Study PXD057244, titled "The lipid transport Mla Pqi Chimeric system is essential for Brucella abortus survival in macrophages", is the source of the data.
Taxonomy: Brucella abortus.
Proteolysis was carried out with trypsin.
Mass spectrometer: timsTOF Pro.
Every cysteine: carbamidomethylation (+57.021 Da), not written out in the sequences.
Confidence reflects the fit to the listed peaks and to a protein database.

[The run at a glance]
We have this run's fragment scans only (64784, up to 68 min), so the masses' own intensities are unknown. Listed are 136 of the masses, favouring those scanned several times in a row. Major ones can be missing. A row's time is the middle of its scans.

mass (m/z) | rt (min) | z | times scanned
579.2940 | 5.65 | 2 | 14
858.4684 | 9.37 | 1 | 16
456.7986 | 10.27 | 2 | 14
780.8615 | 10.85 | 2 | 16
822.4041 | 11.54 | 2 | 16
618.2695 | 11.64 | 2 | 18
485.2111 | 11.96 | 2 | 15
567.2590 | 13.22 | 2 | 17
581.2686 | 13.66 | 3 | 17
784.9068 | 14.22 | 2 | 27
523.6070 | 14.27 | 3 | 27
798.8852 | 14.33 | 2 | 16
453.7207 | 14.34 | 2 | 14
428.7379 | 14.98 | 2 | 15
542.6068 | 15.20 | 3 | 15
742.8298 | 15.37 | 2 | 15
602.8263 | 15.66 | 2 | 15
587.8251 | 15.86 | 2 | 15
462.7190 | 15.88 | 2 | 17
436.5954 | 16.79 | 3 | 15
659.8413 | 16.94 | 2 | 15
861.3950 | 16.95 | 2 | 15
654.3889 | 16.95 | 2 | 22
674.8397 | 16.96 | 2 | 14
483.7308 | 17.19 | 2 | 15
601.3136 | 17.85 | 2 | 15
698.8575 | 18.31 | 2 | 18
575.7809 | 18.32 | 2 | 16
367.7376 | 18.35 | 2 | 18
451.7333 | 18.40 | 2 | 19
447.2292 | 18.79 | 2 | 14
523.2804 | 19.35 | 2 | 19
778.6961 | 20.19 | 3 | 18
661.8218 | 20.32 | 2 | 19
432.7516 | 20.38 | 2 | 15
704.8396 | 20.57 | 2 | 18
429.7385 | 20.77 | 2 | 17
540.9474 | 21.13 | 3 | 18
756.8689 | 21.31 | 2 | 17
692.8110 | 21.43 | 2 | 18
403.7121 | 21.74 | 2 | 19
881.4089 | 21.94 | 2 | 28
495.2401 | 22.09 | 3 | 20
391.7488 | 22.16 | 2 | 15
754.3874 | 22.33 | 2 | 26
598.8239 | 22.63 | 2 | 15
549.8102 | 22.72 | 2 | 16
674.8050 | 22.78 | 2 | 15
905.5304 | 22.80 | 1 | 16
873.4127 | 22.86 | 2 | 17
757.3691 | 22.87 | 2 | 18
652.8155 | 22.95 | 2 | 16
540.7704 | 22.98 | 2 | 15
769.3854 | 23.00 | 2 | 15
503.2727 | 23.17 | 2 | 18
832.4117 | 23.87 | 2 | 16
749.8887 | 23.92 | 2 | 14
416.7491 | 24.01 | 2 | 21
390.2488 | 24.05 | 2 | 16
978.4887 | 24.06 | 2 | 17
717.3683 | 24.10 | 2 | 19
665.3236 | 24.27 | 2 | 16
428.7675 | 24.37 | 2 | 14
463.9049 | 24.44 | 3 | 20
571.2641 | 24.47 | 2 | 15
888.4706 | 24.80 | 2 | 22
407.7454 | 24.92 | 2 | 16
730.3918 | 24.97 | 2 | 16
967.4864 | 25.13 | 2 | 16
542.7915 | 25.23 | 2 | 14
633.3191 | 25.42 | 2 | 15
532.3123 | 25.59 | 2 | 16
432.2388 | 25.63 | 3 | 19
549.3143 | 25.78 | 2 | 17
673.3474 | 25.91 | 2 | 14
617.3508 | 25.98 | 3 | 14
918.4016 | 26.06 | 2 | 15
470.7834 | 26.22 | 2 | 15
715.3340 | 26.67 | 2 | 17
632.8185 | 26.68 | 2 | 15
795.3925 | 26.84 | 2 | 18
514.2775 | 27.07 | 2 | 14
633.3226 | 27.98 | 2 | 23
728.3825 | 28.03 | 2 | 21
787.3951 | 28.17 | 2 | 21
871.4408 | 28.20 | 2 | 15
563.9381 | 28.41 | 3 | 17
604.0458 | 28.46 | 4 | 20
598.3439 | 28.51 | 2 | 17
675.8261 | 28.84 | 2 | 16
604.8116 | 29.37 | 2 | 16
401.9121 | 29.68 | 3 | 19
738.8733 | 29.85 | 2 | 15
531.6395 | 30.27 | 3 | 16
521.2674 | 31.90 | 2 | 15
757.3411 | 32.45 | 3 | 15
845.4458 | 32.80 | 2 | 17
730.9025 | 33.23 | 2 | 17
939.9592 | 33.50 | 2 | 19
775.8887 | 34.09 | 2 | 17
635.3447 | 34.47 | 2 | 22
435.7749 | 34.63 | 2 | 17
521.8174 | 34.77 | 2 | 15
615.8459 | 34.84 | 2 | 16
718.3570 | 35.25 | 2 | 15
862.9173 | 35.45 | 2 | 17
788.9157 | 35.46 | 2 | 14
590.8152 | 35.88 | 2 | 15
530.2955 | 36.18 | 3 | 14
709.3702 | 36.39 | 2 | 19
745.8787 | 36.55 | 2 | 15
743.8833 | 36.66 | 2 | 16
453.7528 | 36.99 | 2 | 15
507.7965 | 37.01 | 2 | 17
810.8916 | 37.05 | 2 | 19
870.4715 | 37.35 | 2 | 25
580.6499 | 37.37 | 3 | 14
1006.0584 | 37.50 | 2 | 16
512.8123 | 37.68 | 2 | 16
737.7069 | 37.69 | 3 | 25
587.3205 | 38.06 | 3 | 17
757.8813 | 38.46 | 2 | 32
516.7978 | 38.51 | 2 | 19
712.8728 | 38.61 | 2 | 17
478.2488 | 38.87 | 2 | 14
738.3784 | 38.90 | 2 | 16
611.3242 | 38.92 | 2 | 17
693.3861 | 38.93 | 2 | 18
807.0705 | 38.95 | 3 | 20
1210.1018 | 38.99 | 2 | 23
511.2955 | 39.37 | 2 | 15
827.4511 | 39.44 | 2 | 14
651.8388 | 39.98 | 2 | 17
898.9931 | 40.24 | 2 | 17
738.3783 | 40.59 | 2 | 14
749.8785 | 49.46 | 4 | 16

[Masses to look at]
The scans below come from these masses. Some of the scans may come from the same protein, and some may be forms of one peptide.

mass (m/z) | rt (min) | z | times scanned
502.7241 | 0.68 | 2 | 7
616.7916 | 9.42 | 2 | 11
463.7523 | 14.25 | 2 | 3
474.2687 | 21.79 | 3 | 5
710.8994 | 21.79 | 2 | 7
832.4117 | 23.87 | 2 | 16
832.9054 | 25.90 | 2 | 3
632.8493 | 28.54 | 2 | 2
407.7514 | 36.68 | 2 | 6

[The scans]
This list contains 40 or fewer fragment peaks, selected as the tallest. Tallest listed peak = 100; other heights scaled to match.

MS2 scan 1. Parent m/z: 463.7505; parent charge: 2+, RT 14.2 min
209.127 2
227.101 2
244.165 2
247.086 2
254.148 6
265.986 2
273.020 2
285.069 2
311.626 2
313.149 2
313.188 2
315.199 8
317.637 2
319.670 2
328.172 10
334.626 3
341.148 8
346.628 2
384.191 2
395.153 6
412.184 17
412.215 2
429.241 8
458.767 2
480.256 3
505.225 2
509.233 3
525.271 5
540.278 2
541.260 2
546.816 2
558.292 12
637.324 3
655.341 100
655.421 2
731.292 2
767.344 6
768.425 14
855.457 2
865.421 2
Suggested sequence: ASLPENAPK
Estimated confidence: 99%
From: Large ribosomal subunit protein uL3 (rplC, Q57CQ8)
Fragment assignments:
- 227.101: int. PE
- 244.165: y2
- 254.148: b3-18
- 315.199: y3
- 328.172: y6^2
- 412.184: int. PENA
- 412.215: y4-17
- 429.241: y4
- 509.233: int. PENAP
- 540.278: y5-18
- 541.260: y5-17
- 558.292: y5
- 637.324: y6-18
- 655.341: y6
- 768.425: y7
- 855.457: y8

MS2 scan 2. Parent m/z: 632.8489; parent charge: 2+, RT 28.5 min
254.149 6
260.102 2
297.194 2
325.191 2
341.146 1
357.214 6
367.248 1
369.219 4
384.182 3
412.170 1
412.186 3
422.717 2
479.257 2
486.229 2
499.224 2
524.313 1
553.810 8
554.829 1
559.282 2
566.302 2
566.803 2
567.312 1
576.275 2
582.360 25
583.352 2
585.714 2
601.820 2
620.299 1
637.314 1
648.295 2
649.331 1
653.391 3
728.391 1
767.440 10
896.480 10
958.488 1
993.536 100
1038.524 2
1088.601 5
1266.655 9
Relative to scan 1, this peptide measures about 338.20 Da heavier. Shifted by that mass: scan 1's y2 to 582.360 (y6 here), y3 to 653.391 (y7 here), y4 to 767.440 (y8 here), y5 to 896.480 (y9 here), y6 to 993.536 (y10 here).
Suggested sequence: ASLPENAPKPAGL
Estimated confidence: 99%
From: Large ribosomal subunit protein uL3 (rplC, Q57CQ8)
Fragment assignments:
- 254.149: b3-18
- 297.194: int. APK
- 341.146: int. PEN
- 357.214: y4
- 369.219: b4
- 553.810: y11^2
- 567.312: b12^2
- 582.360: y6
- 653.391: y7
- 767.440: y8
- 896.480: y9
- 993.536: y10
- 1088.601: y11-18

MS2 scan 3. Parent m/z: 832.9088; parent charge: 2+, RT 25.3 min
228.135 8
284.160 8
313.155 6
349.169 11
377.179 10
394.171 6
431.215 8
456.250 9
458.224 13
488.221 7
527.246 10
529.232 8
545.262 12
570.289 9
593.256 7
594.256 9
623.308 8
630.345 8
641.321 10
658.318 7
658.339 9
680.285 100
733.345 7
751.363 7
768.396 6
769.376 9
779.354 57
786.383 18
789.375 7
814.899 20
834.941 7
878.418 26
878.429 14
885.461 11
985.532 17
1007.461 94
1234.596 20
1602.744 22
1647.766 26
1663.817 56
Suggested sequence: VTTQ(deam)NIEVVSTDSDR
Estimated confidence: 95%
From: Large ribosomal subunit protein uL3 (rplC, Q57CQ8)
Fragment assignments:
- 228.135: int. NI
- 284.160: b3-18
- 377.179: y3
- 431.215: b4
- 456.250: int. NIEV
- 458.224: int. TQ(deam)NI
- 527.246: b5-18
- 545.262: b5
- 593.256: y5
- 630.345: a6
- 641.321: b6-17
- 658.339: b6
- 680.285: y6
- 769.376: b7-18
- 779.354: y7
- 878.418: y8
- 985.532: b9
- 1007.461: y9
- 1234.596: y11

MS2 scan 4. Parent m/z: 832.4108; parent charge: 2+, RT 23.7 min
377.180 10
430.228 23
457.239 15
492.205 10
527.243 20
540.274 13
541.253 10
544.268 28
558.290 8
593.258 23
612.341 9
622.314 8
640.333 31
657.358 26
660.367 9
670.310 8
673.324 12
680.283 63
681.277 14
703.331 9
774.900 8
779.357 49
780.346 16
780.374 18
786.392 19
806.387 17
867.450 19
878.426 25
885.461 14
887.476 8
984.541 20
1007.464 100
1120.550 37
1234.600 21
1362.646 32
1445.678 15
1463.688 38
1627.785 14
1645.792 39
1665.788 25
Relative to scan 3, the neutral mass is about 1.00 Da lighter. The peaks in common include scan 3's y3, y5, y6, y7, y8, y9 and y11. Moved by the same mass: that scan's b4 to 430.228, b5 to 544.268, b6 to 657.358, b9 to 984.541.
Suggested sequence: VTTQNIEVVSTDSDR
Estimated confidence: 99%
From: Large ribosomal subunit protein uL3 (rplC, Q57CQ8)
Fragment assignments:
- 377.180: y3
- 430.228: b4
- 457.239: int. TQNI
- 492.205: y4
- 527.243: b5-17
- 544.268: b5
- 593.258: y5
- 640.333: b6-17
- 657.358: b6
- 673.324: y12-17^2
- 680.283: y6
- 779.357: y7
- 786.392: b7
- 867.450: b8-18
- 878.426: y8
- 885.461: b8
- 984.541: b9
- 1007.464: y9
- 1120.550: y10
- 1234.600: y11
- 1362.646: y12
- 1445.678: y13-18
- 1463.688: y13

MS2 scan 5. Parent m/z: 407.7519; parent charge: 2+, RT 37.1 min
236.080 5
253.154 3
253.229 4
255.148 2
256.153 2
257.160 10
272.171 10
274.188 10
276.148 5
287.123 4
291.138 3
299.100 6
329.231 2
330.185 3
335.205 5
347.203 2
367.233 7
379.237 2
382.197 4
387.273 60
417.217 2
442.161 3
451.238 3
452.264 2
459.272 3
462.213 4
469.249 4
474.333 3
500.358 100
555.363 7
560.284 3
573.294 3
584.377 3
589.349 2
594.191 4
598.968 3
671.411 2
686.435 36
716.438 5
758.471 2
Suggested sequence: GAWILVR
Estimated confidence: 99%
From: Large ribosomal subunit protein uL3 (rplC, Q57CQ8)
Fragment assignments:
- 257.160: y2-17
- 274.188: y2
- 335.205: y5-17^2
- 379.237: y6^2
- 387.273: y3
- 500.358: y4
- 686.435: y5

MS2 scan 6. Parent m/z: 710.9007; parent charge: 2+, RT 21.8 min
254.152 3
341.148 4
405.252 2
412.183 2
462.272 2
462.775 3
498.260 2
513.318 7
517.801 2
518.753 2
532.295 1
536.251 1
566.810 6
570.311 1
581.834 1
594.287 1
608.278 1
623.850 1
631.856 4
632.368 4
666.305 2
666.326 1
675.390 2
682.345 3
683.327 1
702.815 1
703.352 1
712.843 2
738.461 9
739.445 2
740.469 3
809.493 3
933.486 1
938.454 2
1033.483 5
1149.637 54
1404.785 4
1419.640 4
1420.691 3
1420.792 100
Relative to scan 2, the neutral mass is about 156.10 Da heavier. Shifted by that mass, divided by the ion's charge: scan 2's y4 to 513.318 (y5 here), y6 to 738.461 (y7 here), y7 to 809.493 (y8 here), y10 to 1149.637 (y11 here), y11^2 to 631.856 (y12^2 here).
Suggested sequence: ASLPENAPKPAGLR
Estimated confidence: 99%
From: Large ribosomal subunit protein uL3 (rplC, Q57CQ8)
Fragment assignments:
- 254.152: b3-18
- 341.148: int. PEN
- 405.252: y8^2
- 412.183: int. PENA
- 462.272: y9^2
- 498.260: b5
- 513.318: y5
- 517.801: y10-18^2
- 566.810: y11-17^2
- 594.287: b6-18
- 623.850: b13^2
- 631.856: y12^2
- 666.305: b7-17
- 675.390: y13^2
- 683.327: b7
- 738.461: y7
- 809.493: y8
- 1149.637: y11
- 1420.792: parent

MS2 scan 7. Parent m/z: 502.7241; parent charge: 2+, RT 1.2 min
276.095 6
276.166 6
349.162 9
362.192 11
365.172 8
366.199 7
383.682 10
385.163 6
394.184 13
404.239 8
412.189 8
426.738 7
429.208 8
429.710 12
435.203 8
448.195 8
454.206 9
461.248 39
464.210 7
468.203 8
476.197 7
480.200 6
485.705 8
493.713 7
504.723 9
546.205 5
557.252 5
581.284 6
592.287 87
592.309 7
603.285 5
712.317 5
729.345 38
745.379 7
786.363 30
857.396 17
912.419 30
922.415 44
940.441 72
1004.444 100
Suggested sequence: M(ox)AGHMGQTR
Estimated confidence: 99%
From: Large ribosomal subunit protein uL3 (rplC, Q57CQ8)
Fragment assignments:
- 276.166: y2
- 349.162: b4-64
- 365.172: y6^2
- 429.208: y8^2
- 461.248: y4
- 480.200: b5-64
- 493.713: parent-18^2
- 592.287: y5
- 712.317: y6-17
- 729.345: y6
- 786.363: y7
- 857.396: y8
- 1004.444: parent

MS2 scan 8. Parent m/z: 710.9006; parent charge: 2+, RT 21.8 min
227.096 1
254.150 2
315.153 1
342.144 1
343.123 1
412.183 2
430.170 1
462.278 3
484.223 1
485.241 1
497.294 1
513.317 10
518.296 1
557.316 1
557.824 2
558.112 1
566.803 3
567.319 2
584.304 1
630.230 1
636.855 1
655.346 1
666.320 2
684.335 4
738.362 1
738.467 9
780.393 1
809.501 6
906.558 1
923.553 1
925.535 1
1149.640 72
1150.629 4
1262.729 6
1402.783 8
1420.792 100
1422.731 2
The same precursor as scan 6 and at about the same time. The peaks in common include that scan's y5, y7, y8, y9^2 and y11.
Suggested sequence: ASLPENAPKPAGLR
Estimated confidence: 99%
From: Large ribosomal subunit protein uL3 (rplC, Q57CQ8)
Fragment assignments:
- 254.150: b3-18
- 412.183: int. PENA
- 462.278: y9^2
- 513.317: y5
- 666.320: b7-17
- 738.467: y7
- 780.393: b8
- 809.501: y8
- 923.553: y9
- 1149.640: y11
- 1262.729: y12
- 1420.792: parent

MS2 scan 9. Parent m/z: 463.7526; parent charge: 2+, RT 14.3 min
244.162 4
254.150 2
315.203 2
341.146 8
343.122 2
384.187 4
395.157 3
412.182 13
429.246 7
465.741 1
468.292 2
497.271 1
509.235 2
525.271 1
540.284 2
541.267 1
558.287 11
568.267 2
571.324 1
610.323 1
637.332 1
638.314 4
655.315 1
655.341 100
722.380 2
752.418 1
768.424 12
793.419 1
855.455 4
The same precursor as scan 1 and at about the same time. The peaks in common include that scan's y2, y3, y4, y5, y6, y7 and y8.
Suggested sequence: ASLPENAPK
Estimated confidence: 99%
From: Large ribosomal subunit protein uL3 (rplC, Q57CQ8)
Fragment assignments:
- 244.162: y2
- 254.150: b3-18
- 315.203: y3
- 341.146: int. PEN
- 412.182: int. PENA
- 429.246: y4
- 509.235: int. PENAP
- 540.284: y5-18
- 541.267: y5-17
- 558.287: y5
- 637.332: y6-18
- 638.314: y6-17
- 655.341: y6
- 768.424: y7
- 855.455: y8

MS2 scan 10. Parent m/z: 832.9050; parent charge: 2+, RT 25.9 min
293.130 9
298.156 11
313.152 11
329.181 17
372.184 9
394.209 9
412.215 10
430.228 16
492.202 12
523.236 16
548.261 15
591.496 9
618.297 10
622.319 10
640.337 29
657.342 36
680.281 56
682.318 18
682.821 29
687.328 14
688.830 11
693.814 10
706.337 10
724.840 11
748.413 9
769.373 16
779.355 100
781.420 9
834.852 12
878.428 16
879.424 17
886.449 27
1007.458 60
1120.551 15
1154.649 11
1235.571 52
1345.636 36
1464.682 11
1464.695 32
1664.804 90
The same precursor as scan 3. A modification may sit on another residue here, which would move the fragments between the two sites. Shared peaks include scan 3's y6, y7, y8 and y9.
Suggested sequence: VTTQN(deam)IEVVSTDSDR
Estimated confidence: 99%
From: Large ribosomal subunit protein uL3 (rplC, Q57CQ8)
Fragment assignments:
- 412.215: b4-18
- 430.228: b4
- 492.202: y4
- 618.297: y11^2
- 640.337: b6-18
- 680.281: y6
- 682.318: y12^2
- 682.821: y12^2 isotope
- 769.373: b7-18
- 779.355: y7
- 878.428: y8
- 879.424: y8 isotope
- 886.449: b8
- 1007.458: y9
- 1120.551: y10
- 1235.571: y11
- 1345.636: y12-18
- 1464.682: y13

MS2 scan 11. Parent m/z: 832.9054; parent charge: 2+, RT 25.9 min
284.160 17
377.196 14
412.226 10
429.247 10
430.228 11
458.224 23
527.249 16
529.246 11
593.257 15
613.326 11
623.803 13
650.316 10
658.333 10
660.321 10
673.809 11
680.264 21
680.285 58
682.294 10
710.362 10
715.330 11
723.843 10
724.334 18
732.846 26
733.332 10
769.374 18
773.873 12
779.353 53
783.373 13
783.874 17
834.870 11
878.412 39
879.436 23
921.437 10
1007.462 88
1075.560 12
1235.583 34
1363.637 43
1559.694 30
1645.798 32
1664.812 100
The same precursor as scan 10 and at about the same time. Shared peaks include that scan's b4, y6, y7, y8, y9 and y11.
Suggested sequence: VTTQN(deam)IEVVSTDSDR
Estimated confidence: 90%
From: Large ribosomal subunit protein uL3 (rplC, Q57CQ8)
Fragment assignments:
- 284.160: b3-18
- 412.226: b4-18
- 430.228: b4
- 458.224: int. TQN(deam)I
- 527.249: b5-18
- 593.257: y5
- 658.333: b6
- 673.809: y12-17^2
- 680.285: y6
- 723.843: y13-18^2
- 724.334: y13-17^2
- 732.846: y13^2
- 769.374: b7-18
- 779.353: y7
- 783.373: y14^2
- 783.874: y14^2 isotope
- 878.412: y8
- 1007.462: y9
- 1235.583: y11
- 1363.637: y12

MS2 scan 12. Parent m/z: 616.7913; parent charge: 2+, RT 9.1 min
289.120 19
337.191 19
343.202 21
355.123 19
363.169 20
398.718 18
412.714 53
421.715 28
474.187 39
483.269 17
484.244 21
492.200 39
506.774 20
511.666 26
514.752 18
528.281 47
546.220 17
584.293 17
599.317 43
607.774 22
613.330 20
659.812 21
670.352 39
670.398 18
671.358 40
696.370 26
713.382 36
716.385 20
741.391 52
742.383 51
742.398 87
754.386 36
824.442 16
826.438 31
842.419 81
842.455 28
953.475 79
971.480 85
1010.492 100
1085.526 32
Suggested sequence: AGAKAEAAATEGGE
Estimated confidence: 99%
From: Large ribosomal subunit protein uL3 (rplC, Q57CQ8)
Fragment assignments:
- 412.714: b10-18^2
- 474.187: y5-18
- 492.200: y5
- 514.752: b12^2
- 528.281: b6
- 599.317: b7
- 670.352: b8
- 741.391: b9
- 953.475: b11-18
- 971.480: b11
- 1010.492: b12-18
- 1085.526: b13

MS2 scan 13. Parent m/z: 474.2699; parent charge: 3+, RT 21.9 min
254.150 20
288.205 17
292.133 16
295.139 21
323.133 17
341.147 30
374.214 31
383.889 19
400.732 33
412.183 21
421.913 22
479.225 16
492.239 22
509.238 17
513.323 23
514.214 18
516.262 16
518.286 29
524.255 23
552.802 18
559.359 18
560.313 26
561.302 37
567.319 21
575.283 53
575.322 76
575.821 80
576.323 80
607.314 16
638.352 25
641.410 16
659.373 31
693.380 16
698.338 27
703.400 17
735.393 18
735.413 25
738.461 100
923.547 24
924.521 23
The same neutral mass as scan 8, in a different charge state and at about the same time. Recurring here: scan 8's y5, y7 and y9.
Suggested sequence: ASLPENAPKPAGLR
Estimated confidence: 90%
From: Large ribosomal subunit protein uL3 (rplC, Q57CQ8)
Fragment assignments:
- 254.150: b3-18
- 288.205: y2
- 323.133: int. PEN-18
- 341.147: int. PEN
- 412.183: int. PENA
- 509.238: int. PENAP
- 513.323: y5
- 518.286: y10-17^2
- 575.322: y11^2
- 575.821: y11^2 isotope
- 576.323: y11^2 2nd isotope
- 641.410: y6
- 738.461: y7
- 923.547: y9

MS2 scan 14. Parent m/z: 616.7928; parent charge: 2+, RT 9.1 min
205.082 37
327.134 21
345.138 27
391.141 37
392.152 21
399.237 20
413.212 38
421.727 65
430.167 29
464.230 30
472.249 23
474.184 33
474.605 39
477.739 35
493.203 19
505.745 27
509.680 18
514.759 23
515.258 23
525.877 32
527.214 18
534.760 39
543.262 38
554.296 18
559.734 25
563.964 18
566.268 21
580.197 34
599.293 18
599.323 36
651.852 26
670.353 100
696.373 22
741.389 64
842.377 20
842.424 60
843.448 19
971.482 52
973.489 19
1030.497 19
The same precursor as scan 12 and at about the same time. The peaks in common include scan 12's b7, b8, b9, b11 and b12^2.
Suggested sequence: AGAKAEAAATEGGE
Estimated confidence: 99%
From: Large ribosomal subunit protein uL3 (rplC, Q57CQ8)
Fragment assignments:
- 205.082: y2
- 391.141: y4
- 399.237: b5
- 413.212: b10-17^2
- 421.727: b10^2
- 474.184: y5-18
- 477.739: b11-17^2
- 505.745: b12-18^2
- 514.759: b12^2
- 515.258: b12^2 isotope
- 534.760: b13-17^2
- 543.262: b13^2
- 599.323: b7
- 670.353: b8
- 741.389: b9
- 842.424: b10
- 971.482: b11

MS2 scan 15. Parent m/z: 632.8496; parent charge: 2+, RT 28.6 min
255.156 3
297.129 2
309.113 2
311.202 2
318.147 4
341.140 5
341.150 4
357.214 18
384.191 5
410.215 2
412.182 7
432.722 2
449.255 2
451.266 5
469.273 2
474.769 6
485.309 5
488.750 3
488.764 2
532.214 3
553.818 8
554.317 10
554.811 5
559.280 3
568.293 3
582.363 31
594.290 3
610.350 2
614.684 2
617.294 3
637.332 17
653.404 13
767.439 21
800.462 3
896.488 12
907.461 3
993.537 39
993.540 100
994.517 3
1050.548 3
The same precursor as scan 2 and at about the same time. Shared peaks include scan 2's y4, y6, y7, y8, y9, y10 and y11^2.
Suggested sequence: ASLPENAPKPAGL
Estimated confidence: 99%
From: Large ribosomal subunit protein uL3 (rplC, Q57CQ8)
Fragment assignments:
- 357.214: y4
- 412.182: int. PENA
- 451.266: int. PKPAG
- 485.309: y5
- 488.764: y10-17^2
- 553.818: y11^2
- 554.317: y11^2 isotope
- 582.363: y6
- 594.290: b6-18
- 637.332: int. PENAPK
- 653.404: y7
- 767.439: y8
- 896.488: y9
- 993.537: y10

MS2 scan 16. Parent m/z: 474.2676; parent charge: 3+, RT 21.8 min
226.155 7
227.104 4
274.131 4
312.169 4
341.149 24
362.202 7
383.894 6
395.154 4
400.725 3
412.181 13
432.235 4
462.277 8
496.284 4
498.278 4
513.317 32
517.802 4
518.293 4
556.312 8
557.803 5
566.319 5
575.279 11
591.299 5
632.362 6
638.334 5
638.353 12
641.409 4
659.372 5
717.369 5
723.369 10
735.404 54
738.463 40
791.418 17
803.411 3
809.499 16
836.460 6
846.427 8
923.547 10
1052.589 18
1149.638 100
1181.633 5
The same neutral mass as scan 8, in a different charge state and at about the same time. The peaks in common include that scan's y5, y7, y8, y9, y9^2 and y11.
Suggested sequence: ASLPENAPKPAGLR
Estimated confidence: 99%
From: Large ribosomal subunit protein uL3 (rplC, Q57CQ8)
Fragment assignments:
- 226.155: int. PK
- 227.104: int. PE
- 341.149: int. PEN
- 412.181: int. PENA
- 462.277: y9^2
- 496.284: y5-17
- 513.317: y5
- 566.319: y11-18^2
- 641.409: y6
- 738.463: y7
- 809.499: y8
- 923.547: y9
- 1052.589: y10
- 1149.638: y11

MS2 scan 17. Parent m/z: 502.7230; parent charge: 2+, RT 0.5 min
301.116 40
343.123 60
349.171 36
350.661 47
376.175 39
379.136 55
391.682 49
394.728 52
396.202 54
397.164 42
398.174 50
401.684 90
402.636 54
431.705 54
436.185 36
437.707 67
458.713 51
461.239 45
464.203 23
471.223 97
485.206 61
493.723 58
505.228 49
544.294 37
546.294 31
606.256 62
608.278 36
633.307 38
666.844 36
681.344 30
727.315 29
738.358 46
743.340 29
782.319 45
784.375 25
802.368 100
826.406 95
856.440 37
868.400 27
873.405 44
Suggested sequence: MAGHM(ox)GQTR
Estimated confidence: 99%
From: Large ribosomal subunit protein uL3 (rplC, Q57CQ8)
Fragment assignments:
- 301.116: b6^2
- 397.164: b4
- 401.684: y7^2
- 461.239: y4
- 493.723: parent-18^2
- 608.278: y5
- 681.344: y6-64
- 738.358: y7-64
- 802.368: y7
- 873.405: y8

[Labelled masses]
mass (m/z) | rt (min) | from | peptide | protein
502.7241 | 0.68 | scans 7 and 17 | M(ox)AGHMGQTR | rplC
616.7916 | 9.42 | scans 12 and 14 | AGAKAEAAATEGGE | rplC
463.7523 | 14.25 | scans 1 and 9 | ASLPENAPK | rplC
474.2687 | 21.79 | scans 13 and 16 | ASLPENAPKPAGLR | rplC
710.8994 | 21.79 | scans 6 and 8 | ASLPENAPKPAGLR | rplC
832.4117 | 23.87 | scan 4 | VTTQNIEVVSTDSDR | rplC
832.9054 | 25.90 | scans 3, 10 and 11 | VTTQN(deam)IEVVSTDSDR | rplC
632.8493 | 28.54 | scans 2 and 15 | ASLPENAPKPAGL | rplC
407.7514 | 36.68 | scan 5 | GAWILVR | rplC

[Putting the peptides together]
- Scans 1, 2, 3, 4, 5, 6, 7, 8, 9, 10, 11, 12, 13, 14, 15, 16 and 17: 7 peptides of Large ribosomal subunit protein uL3 (rplC, Q57CQ8). These scans cover residues 162-185, 199-205 and 210-237 of its 237 residues.